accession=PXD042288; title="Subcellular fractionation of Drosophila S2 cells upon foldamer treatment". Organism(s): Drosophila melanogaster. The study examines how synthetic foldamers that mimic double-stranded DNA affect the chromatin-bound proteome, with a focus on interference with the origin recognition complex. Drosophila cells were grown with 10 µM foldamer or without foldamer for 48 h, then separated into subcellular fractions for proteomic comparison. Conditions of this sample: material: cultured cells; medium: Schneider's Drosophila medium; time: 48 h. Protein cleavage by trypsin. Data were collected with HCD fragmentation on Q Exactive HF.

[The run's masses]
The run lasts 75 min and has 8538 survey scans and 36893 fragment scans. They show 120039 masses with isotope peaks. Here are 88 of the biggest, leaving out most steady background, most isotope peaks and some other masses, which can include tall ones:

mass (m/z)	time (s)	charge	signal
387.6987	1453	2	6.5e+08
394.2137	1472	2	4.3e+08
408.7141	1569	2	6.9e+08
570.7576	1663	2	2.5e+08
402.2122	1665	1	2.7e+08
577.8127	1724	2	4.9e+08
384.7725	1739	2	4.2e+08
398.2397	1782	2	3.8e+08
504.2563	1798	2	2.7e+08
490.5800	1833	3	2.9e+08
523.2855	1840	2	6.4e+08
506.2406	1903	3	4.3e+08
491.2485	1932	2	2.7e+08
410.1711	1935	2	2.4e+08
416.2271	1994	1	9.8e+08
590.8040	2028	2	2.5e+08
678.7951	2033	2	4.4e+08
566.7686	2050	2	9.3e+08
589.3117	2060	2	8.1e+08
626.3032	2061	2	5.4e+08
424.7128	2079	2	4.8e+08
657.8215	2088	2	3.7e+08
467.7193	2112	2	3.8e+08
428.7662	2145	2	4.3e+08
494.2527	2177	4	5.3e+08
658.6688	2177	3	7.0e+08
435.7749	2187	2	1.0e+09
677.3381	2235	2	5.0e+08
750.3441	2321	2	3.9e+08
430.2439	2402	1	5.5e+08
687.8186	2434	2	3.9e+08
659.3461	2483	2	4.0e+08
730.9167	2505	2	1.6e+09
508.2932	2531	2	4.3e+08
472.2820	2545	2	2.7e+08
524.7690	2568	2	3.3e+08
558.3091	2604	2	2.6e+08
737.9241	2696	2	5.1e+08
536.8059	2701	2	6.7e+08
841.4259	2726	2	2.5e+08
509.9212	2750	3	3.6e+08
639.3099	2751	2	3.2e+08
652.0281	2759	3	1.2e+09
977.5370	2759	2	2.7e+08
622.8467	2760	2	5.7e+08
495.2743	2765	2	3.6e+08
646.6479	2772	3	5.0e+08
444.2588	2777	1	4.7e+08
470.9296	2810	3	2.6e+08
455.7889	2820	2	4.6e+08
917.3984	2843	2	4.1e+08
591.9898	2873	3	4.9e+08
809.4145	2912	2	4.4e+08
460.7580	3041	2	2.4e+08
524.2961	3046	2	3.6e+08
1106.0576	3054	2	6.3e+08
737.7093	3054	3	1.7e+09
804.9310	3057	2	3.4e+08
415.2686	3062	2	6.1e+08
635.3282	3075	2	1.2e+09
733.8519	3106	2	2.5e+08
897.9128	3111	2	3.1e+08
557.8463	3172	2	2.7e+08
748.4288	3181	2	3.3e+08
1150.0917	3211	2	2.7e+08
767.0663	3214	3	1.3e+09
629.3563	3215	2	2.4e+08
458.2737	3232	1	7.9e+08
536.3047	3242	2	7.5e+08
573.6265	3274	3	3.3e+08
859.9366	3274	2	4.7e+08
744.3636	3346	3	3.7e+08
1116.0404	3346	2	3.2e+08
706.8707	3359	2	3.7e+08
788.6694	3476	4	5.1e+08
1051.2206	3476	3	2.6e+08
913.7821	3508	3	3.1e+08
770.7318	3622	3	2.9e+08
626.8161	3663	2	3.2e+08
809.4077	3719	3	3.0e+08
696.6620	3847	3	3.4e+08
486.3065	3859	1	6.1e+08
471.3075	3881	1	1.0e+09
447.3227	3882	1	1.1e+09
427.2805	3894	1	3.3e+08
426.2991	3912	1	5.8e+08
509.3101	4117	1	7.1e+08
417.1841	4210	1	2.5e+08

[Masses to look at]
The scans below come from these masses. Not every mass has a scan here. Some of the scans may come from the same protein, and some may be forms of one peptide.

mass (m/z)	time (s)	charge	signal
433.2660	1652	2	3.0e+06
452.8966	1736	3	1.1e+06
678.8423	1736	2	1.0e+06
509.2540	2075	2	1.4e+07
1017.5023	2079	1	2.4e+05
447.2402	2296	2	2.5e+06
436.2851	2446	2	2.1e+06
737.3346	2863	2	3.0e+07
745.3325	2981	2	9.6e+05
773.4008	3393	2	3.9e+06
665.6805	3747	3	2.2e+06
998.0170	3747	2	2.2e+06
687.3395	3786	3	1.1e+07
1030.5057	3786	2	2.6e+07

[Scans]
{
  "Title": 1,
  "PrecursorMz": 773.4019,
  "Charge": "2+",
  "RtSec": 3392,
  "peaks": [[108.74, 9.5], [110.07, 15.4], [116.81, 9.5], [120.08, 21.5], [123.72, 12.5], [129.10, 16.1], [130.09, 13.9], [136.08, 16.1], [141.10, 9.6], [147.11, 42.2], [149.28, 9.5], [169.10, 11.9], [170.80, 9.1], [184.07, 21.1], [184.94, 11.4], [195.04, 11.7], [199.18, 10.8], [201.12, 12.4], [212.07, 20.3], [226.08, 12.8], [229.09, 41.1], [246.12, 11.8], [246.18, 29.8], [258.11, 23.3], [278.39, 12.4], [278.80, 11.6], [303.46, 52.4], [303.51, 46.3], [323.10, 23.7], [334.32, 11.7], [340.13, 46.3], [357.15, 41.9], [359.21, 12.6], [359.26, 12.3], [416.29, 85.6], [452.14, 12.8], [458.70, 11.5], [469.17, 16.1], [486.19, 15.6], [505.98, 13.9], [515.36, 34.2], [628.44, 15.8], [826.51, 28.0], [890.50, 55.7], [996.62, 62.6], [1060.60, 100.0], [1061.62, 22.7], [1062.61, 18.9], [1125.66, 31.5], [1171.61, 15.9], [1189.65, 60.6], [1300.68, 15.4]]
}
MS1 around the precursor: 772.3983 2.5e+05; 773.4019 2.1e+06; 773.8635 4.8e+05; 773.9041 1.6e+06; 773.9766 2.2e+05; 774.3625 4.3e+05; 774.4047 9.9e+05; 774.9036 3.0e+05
Proposed peptide: NNQEGLDM[+15.9949]LVGLVK [99%]
Protein: Glutathione S transferase E11, isoform A (GstE11, Q7JVZ8)
Fragment matches: 1060.60 (y10), 416.29 (y4), 1189.65 (y11), 890.50 (y8), 340.13 (b3-17), 147.11 (y1), 357.15 (b3), 229.09 (b2), 515.36 (y5), 1125.66 (y11-64), 246.18 (y2), 826.51 (y8-64), 258.11 (QE internal), 212.07 (b2-17), 469.17 (b4-17), 129.10 (y1-18), 628.44 (y6), 486.19 (b4), 1300.68 (y12-17), 130.09 (y1-17), 359.26 (y3)

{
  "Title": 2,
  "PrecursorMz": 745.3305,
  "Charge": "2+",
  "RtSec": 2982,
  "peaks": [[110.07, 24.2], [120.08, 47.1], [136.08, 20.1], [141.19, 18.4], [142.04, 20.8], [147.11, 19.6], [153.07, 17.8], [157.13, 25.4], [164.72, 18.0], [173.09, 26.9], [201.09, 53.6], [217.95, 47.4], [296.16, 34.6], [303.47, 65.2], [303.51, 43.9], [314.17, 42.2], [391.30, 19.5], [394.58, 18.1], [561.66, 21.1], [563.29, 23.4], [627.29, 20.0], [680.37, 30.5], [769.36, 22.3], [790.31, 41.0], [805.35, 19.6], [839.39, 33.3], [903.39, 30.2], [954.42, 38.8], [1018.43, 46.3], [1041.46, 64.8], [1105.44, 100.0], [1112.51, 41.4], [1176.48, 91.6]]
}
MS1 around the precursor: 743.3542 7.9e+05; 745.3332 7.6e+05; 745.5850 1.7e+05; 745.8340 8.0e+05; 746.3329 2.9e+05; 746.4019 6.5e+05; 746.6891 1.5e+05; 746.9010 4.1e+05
Proposed peptide: EALASDLM[+31.9898]GM[+15.9949]FEK [90%]
Protein: Rab GDP dissociation inhibitor (Gdi, Q9VLB7)
Fragment matches: 1105.44 (y9), 1176.48 (y10), 1041.46 (y9-64), 201.09 (b2), 120.08 (imm F), 1018.43 (y8), 314.17 (b3), 790.31 (y6), 954.42 (y8-64), 296.16 (b3-18), 839.39 (y7-64), 903.39 (y7), 173.09 (a2), 627.29 (y5), 147.11 (y1)

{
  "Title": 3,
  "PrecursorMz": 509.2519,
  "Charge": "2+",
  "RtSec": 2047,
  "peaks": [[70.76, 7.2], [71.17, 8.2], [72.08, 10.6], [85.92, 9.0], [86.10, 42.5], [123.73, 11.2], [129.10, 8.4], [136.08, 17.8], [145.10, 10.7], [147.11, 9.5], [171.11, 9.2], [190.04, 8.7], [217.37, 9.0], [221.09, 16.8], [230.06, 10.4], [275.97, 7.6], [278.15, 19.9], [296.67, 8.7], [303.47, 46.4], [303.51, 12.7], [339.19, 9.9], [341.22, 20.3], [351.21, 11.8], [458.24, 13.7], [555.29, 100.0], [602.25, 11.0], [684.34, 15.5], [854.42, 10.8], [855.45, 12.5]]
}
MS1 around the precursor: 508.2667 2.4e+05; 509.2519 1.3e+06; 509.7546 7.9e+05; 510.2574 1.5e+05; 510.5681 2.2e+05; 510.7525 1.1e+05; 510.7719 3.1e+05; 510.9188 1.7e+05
Proposed peptide: YGLEPPGER [99%]
Protein: Rab GDP dissociation inhibitor (Gdi, Q9VLB7)
Fragment matches: 555.29 (y5), 86.10 (imm L/I), 278.15 (y5^2), 136.08 (imm Y), 221.09 (b2), 684.34 (y6), 458.24 (y4), 854.42 (y8), 171.11 (GL internal)

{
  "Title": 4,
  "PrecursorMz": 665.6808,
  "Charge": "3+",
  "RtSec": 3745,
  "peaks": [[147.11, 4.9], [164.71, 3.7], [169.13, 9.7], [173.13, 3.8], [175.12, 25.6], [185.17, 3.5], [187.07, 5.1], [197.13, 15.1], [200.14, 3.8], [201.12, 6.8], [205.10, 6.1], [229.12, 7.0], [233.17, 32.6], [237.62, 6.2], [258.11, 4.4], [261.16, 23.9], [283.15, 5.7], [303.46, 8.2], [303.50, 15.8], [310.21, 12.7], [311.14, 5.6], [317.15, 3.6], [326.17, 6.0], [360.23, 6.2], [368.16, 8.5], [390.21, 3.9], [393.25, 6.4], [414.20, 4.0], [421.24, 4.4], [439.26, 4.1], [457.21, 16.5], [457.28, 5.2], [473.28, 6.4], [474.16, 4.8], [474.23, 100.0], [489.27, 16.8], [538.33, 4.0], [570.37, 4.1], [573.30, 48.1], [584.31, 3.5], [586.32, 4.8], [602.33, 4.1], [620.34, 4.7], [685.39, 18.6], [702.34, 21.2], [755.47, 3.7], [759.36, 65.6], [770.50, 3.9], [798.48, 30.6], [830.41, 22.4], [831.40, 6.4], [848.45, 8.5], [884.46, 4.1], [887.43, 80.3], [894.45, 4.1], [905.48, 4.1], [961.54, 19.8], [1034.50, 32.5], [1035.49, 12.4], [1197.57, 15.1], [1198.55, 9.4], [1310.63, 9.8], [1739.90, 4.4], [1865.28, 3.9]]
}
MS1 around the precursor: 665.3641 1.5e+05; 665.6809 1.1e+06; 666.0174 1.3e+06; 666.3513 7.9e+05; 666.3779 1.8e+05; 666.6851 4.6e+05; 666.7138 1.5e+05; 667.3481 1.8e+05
Proposed peptide: FIVEPVIYFGAGEVPSDR [99%]
Protein: Glutathione S transferase E11, isoform A (GstE11, Q7JVZ8)
Fragment matches: 474.23 (y4), 887.43 (y9), 759.36 (y7), 573.30 (y5), 233.17 (a2), 1034.50 (y10), 798.48 (b7), 175.12 (y1), 261.16 (b2), 830.41 (y8), 702.34 (y6), 961.54 (b8), 685.39 (b6), 489.27 (b4), 457.21 (y4-17), 1197.57 (y11), 197.13 (PV internal), 310.21 (PVI internal), 1310.63 (y12), 169.13 (PV-28 internal), 368.16 (YFG internal), 229.12 (VE internal), 201.12 (VE-28 internal), 473.28 (PVIY internal), 360.23 (b3), 237.62 (y4^2), 205.10 (FG internal), 326.17 (VEP internal), 283.15 (YF-28 internal), 311.14 (YF internal), 187.07 (GE internal), 586.32 (b5), 620.34 (PVIYF internal), 258.11 (AGE internal), 439.26 (IVEP internal)

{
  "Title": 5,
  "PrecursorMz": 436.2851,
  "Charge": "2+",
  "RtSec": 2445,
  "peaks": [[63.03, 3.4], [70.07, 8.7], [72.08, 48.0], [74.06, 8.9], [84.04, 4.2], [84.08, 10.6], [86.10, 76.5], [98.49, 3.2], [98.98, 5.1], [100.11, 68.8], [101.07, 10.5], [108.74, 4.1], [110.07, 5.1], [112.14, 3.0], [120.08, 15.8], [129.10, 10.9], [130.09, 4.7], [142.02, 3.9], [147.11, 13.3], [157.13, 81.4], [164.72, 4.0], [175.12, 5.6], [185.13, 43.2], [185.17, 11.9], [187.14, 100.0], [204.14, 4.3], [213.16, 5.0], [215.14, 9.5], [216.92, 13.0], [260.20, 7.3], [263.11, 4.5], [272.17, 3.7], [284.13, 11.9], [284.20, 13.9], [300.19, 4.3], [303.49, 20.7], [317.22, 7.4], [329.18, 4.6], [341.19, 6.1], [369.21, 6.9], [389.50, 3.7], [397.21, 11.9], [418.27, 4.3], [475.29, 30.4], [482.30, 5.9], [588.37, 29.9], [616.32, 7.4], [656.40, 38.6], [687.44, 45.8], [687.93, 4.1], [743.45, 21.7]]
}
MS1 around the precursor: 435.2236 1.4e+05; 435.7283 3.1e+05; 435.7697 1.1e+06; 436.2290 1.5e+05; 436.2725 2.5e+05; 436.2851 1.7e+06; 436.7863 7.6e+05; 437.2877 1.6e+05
Proposed peptide: AIVLGTGLK [99%]
Protein: Rab GDP dissociation inhibitor (Gdi, Q9VLB7)
Fragment matches: 157.13 (a2), 86.10 (imm L/I), 72.08 (imm V), 687.44 (y7), 185.13 (b2), 475.29 (y5), 588.37 (y6), 284.20 (b3), 147.11 (y1), 185.17 (IV-28 internal), 129.10 (y1-18), 84.08 (imm K-17), 74.06 (imm T), 317.22 (y3), 260.20 (y2), 213.16 (IV internal), 130.09 (y1-17), 329.18 (LGTG internal), 300.19 (y3-17), 418.27 (y4)

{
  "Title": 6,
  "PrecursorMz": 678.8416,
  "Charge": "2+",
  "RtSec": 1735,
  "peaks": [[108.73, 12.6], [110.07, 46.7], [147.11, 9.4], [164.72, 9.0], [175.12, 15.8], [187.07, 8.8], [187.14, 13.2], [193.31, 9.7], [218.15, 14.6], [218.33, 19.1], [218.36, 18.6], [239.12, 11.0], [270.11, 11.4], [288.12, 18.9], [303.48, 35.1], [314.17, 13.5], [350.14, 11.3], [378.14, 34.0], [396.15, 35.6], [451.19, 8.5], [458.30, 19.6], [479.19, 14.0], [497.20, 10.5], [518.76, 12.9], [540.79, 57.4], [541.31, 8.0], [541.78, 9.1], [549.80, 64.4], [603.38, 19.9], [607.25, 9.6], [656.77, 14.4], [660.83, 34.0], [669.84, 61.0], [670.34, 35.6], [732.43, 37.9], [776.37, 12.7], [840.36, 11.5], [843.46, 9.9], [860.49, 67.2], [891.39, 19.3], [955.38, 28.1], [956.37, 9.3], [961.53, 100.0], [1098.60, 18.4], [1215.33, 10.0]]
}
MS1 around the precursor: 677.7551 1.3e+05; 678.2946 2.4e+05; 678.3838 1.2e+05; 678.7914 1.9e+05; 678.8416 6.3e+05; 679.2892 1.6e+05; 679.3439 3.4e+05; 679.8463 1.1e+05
Proposed peptide: EEHTQETTILR [99%]
Protein: Kinase (B5RIV7)
Fragment matches: 961.53 (y8), 860.49 (y7), 549.80 (y9^2), 669.84 (precursor-18^2), 540.79 (y9-18^2), 110.07 (imm H), 732.43 (y6), 670.34 (precursor-17^2), 396.15 (b3), 378.14 (b3-18), 603.38 (y5), 1098.60 (y9), 175.12 (y1), 479.19 (b4-18), 239.12 (HT internal), 497.20 (b4), 843.46 (y7-17), 607.25 (b5-18)

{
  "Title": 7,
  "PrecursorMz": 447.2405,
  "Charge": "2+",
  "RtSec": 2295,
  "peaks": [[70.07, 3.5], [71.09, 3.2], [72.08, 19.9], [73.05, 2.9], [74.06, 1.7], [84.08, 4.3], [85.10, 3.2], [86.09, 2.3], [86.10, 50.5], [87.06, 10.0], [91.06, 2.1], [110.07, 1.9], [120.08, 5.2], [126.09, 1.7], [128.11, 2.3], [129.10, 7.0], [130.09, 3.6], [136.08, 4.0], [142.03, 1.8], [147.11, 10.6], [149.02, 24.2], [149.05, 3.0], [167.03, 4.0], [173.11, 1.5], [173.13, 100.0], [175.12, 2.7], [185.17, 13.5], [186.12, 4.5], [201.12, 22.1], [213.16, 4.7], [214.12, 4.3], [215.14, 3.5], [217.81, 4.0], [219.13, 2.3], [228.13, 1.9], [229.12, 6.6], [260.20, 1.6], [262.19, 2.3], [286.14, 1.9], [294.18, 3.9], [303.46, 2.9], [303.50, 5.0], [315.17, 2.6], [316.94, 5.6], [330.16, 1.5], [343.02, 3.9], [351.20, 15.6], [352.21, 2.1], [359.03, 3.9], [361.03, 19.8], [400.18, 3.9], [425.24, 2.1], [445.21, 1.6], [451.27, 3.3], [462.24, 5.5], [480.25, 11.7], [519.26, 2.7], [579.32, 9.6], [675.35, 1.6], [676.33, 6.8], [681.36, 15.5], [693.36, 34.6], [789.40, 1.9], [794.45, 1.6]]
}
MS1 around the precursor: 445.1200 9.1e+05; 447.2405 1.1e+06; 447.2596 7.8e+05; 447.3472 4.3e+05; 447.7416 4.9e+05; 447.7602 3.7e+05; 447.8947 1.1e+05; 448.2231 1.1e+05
Proposed peptide: SLNVEGFK [99%]
Protein: Kinase (B5RIV7)
Fragment matches: 173.13 (a2), 86.10 (imm L/I), 693.36 (y6), 201.12 (b2), 72.08 (imm V), 351.20 (y3), 480.25 (y4), 147.11 (y1), 87.06 (imm N), 579.32 (y5), 129.10 (y1-18), 676.33 (y6-17), 229.12 (VE internal), 462.24 (y4-18), 120.08 (imm F), 186.12 (NV-28 internal), 84.08 (imm K-17), 214.12 (NV internal), 294.18 (y2), 400.18 (NVEG internal), 130.09 (y1-17), 315.17 (b3), 286.14 (VEG internal), 228.13 (LN internal), 675.35 (y6-18)

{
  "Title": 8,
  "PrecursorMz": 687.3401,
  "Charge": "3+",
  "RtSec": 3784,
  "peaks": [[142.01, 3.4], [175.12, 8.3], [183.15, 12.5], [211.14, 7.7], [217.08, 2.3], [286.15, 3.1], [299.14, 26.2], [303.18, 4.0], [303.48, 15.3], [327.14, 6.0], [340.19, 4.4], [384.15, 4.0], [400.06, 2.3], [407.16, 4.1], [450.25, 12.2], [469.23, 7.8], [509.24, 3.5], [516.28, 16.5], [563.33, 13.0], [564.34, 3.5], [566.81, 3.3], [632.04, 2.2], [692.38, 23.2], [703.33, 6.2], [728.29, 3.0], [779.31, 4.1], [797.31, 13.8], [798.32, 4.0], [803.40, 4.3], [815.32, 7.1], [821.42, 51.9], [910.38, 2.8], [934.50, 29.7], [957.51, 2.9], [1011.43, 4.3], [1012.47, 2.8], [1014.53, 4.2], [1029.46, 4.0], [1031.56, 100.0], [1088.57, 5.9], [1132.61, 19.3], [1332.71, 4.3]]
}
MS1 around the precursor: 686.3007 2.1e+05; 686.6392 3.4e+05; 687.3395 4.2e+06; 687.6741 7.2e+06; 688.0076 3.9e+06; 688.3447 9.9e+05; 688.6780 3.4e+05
Proposed peptide: YYGGESASITPLEELFQR [99%]
Protein: Rab GDP dissociation inhibitor (Gdi, Q9VLB7)
Fragment matches: 1031.56 (y8), 821.42 (y6), 934.50 (y7), 299.14 (a2), 692.38 (y5), 1132.61 (y9), 516.28 (y8^2), 797.31 (b8-18), 563.33 (y4), 183.15 (PL-28 internal), 450.25 (y3), 175.12 (y1), 469.23 (PLEE internal), 211.14 (PL internal), 815.32 (b8), 327.14 (b2), 340.19 (PLE internal), 1332.71 (y11), 803.40 (y6-18), 1011.43 (b10-18), 1014.53 (y8-17), 407.16 (YGGE internal), 303.18 (y2), 1029.46 (b10), 384.15 (b3), 566.81 (y9^2), 286.15 (y2-17), 728.29 (b7), 217.08 (ES internal)

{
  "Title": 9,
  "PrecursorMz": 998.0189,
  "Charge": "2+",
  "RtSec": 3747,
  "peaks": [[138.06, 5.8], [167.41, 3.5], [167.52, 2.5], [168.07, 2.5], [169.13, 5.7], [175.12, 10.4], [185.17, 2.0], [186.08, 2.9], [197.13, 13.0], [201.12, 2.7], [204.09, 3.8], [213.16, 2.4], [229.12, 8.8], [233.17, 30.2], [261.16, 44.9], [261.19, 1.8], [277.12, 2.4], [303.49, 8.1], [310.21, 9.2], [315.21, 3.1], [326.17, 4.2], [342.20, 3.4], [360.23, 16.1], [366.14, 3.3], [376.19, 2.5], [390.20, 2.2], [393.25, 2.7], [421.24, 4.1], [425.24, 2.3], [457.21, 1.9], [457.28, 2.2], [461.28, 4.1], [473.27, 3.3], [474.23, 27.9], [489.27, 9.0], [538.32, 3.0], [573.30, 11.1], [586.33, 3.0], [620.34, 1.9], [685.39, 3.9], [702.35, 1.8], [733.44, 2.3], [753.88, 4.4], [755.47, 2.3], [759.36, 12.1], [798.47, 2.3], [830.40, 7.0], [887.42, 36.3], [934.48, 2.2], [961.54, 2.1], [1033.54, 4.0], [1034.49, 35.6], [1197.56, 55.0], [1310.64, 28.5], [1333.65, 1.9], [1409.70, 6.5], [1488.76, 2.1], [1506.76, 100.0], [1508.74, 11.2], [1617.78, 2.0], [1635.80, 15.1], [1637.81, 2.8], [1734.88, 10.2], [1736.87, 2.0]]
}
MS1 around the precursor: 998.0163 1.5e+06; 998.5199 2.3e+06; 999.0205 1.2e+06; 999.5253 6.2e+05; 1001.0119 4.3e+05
The same neutral mass as scan 4, in a different charge state and at about the same time. Recurring here: that scan's y5, y6, y7, y8, y9, y10, y11 and y12.
Proposed peptide: FIVEPVIYFGAGEVPSDR [99%]
Protein: Glutathione S transferase E11, isoform A (GstE11, Q7JVZ8)
Fragment matches: 1506.76 (y14), 1197.56 (y11), 261.16 (b2), 887.42 (y9), 1034.49 (y10), 233.17 (a2), 1310.64 (y12), 474.23 (y4), 360.23 (b3), 1635.80 (y15), 197.13 (PV internal), 759.36 (y7), 573.30 (y5), 175.12 (y1), 1734.88 (y16), 310.21 (PVI internal), 489.27 (b4), 229.12 (VE internal), 830.40 (y8), 1409.70 (y13), 169.13 (PV-28 internal), 753.88 (y14^2), 326.17 (VEP internal), 461.28 (a4), 685.39 (b6), 342.20 (IVE internal), 473.27 (PVIY internal), 586.33 (b5), 201.12 (VE-28 internal), 213.16 (IV internal), 425.24 (VEPV internal), 961.54 (b8), 185.17 (IV-28 internal), 702.35 (y6)

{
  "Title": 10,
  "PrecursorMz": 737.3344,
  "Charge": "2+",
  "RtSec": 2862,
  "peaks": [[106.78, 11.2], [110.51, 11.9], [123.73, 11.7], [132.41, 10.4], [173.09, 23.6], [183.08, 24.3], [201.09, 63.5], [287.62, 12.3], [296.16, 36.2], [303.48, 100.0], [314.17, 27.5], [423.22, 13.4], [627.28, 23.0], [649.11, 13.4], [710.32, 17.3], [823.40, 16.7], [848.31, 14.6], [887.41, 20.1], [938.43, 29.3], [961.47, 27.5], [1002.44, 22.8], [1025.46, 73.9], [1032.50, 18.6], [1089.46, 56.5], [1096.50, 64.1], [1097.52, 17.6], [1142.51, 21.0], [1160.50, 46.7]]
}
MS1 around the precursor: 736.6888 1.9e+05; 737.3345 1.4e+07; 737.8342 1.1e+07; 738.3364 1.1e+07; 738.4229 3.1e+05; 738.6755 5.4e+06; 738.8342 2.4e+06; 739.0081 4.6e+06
Against scan 2, this peptide measures about 15.99 Da lighter. The peaks in common include scan 2's b2, b3 and y5. Shifted by that mass: that scan's y7 to 887.41, y8 to 1002.44, y9 to 1089.46, y10 to 1160.50.
Proposed peptide: EALASDLM[+15.9949]GM[+15.9949]FEK [99%]
Protein: Rab GDP dissociation inhibitor (Gdi, Q9VLB7)
Fragment matches: 1025.46 (y9-64), 1096.50 (y10-64), 201.09 (b2), 1089.46 (y9), 1160.50 (y10), 296.16 (b3-18), 314.17 (b3), 183.08 (b2-18), 173.09 (a2), 627.28 (y5), 1002.44 (y8), 1142.51 (y10-18), 887.41 (y7), 710.32 (y6-64), 823.40 (y7-64), 423.22 (y3)

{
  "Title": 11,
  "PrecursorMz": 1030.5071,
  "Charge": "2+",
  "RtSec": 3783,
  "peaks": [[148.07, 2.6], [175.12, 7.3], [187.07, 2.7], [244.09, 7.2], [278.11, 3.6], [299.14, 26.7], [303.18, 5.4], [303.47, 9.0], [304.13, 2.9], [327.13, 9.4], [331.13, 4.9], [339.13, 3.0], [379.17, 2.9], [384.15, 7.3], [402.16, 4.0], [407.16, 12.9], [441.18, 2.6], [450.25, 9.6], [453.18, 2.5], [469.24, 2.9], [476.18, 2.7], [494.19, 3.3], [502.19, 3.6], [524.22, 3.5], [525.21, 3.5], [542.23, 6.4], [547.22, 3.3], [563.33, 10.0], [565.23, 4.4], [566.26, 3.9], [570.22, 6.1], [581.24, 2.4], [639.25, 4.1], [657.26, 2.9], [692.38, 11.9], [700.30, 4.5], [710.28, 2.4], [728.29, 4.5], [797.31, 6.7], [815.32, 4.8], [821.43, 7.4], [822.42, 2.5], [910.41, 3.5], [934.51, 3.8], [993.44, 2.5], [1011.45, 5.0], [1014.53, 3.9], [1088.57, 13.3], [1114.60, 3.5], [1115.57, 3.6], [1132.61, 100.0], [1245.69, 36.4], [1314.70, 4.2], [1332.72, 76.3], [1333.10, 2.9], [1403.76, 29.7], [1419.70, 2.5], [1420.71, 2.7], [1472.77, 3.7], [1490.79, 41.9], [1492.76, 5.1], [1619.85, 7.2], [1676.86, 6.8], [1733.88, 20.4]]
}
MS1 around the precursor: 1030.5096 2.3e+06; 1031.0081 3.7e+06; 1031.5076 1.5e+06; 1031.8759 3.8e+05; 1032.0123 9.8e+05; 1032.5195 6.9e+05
Same neutral mass as scan 8, in a different charge state and at about the same time. Recurring here: that scan's y1, y2, y3, y4, y5, y7, y9 and y11.
Proposed peptide: YYGGESASITPLEELFQR [99%]
Protein: Rab GDP dissociation inhibitor (Gdi, Q9VLB7)
Fragment matches: 1132.61 (y9), 1332.72 (y11), 1490.79 (y13), 1245.69 (y10), 1403.76 (y12), 299.14 (a2), 1733.88 (y16), 407.16 (YGGE internal), 692.38 (y5), 563.33 (y4), 450.25 (y3), 327.13 (b2), 175.12 (y1), 384.15 (b3), 244.09 (GGE internal), 1619.85 (y14), 1676.86 (y15), 797.31 (b8-18), 303.18 (y2), 1011.45 (b10-18), 331.13 (GGES internal), 815.32 (b8), 728.29 (b7), 700.30 (a7), 1314.70 (y11-18), 639.25 (b6-18), 1014.53 (y8-17), 934.51 (y7), 1472.77 (y13-18), 278.11 (YGG internal), 1115.57 (y9-17), 1114.60 (y9-18), 657.26 (b6), 469.24 (PLEE internal), 187.07 (GE internal), 441.18 (b4), 710.28 (b7-18)

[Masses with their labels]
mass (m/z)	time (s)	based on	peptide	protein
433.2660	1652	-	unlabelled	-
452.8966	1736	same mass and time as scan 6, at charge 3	EEHTQETTILR	Kinase (B5RIV7)
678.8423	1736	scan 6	EEHTQETTILR	Kinase (B5RIV7)
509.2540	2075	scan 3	YGLEPPGER	Gdi
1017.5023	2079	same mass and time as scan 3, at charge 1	YGLEPPGER	Gdi
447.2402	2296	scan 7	SLNVEGFK	Kinase (B5RIV7)
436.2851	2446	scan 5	AIVLGTGLK	Gdi
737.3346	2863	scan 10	EALASDLM[+15.9949]GM[+15.9949]FEK	Gdi
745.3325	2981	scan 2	EALASDLM[+31.9898]GM[+15.9949]FEK	Gdi
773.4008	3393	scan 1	NNQEGLDM[+15.9949]LVGLVK	GstE11
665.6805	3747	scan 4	FIVEPVIYFGAGEVPSDR	GstE11
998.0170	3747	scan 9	FIVEPVIYFGAGEVPSDR	GstE11
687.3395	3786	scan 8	YYGGESASITPLEELFQR	Gdi
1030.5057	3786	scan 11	YYGGESASITPLEELFQR	Gdi

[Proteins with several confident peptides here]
- Scans 1, 4 and 9: 2 peptides of Glutathione S transferase E11, isoform A (GstE11, Q7JVZ8). These scans cover residues 116-133 and 203-216 of its 225 residues.
- Scans 2, 3, 5, 8, 10 and 11: 4 peptides of Rab GDP dissociation inhibitor (Gdi, Q9VLB7). These scans cover residues 7-15, 38-64 and 124-136 of its 443 residues.
- Scans 6 and 7: 2 peptides of Kinase (B5RIV7). These scans cover residues 194-204 and 212-219 of its 341 residues.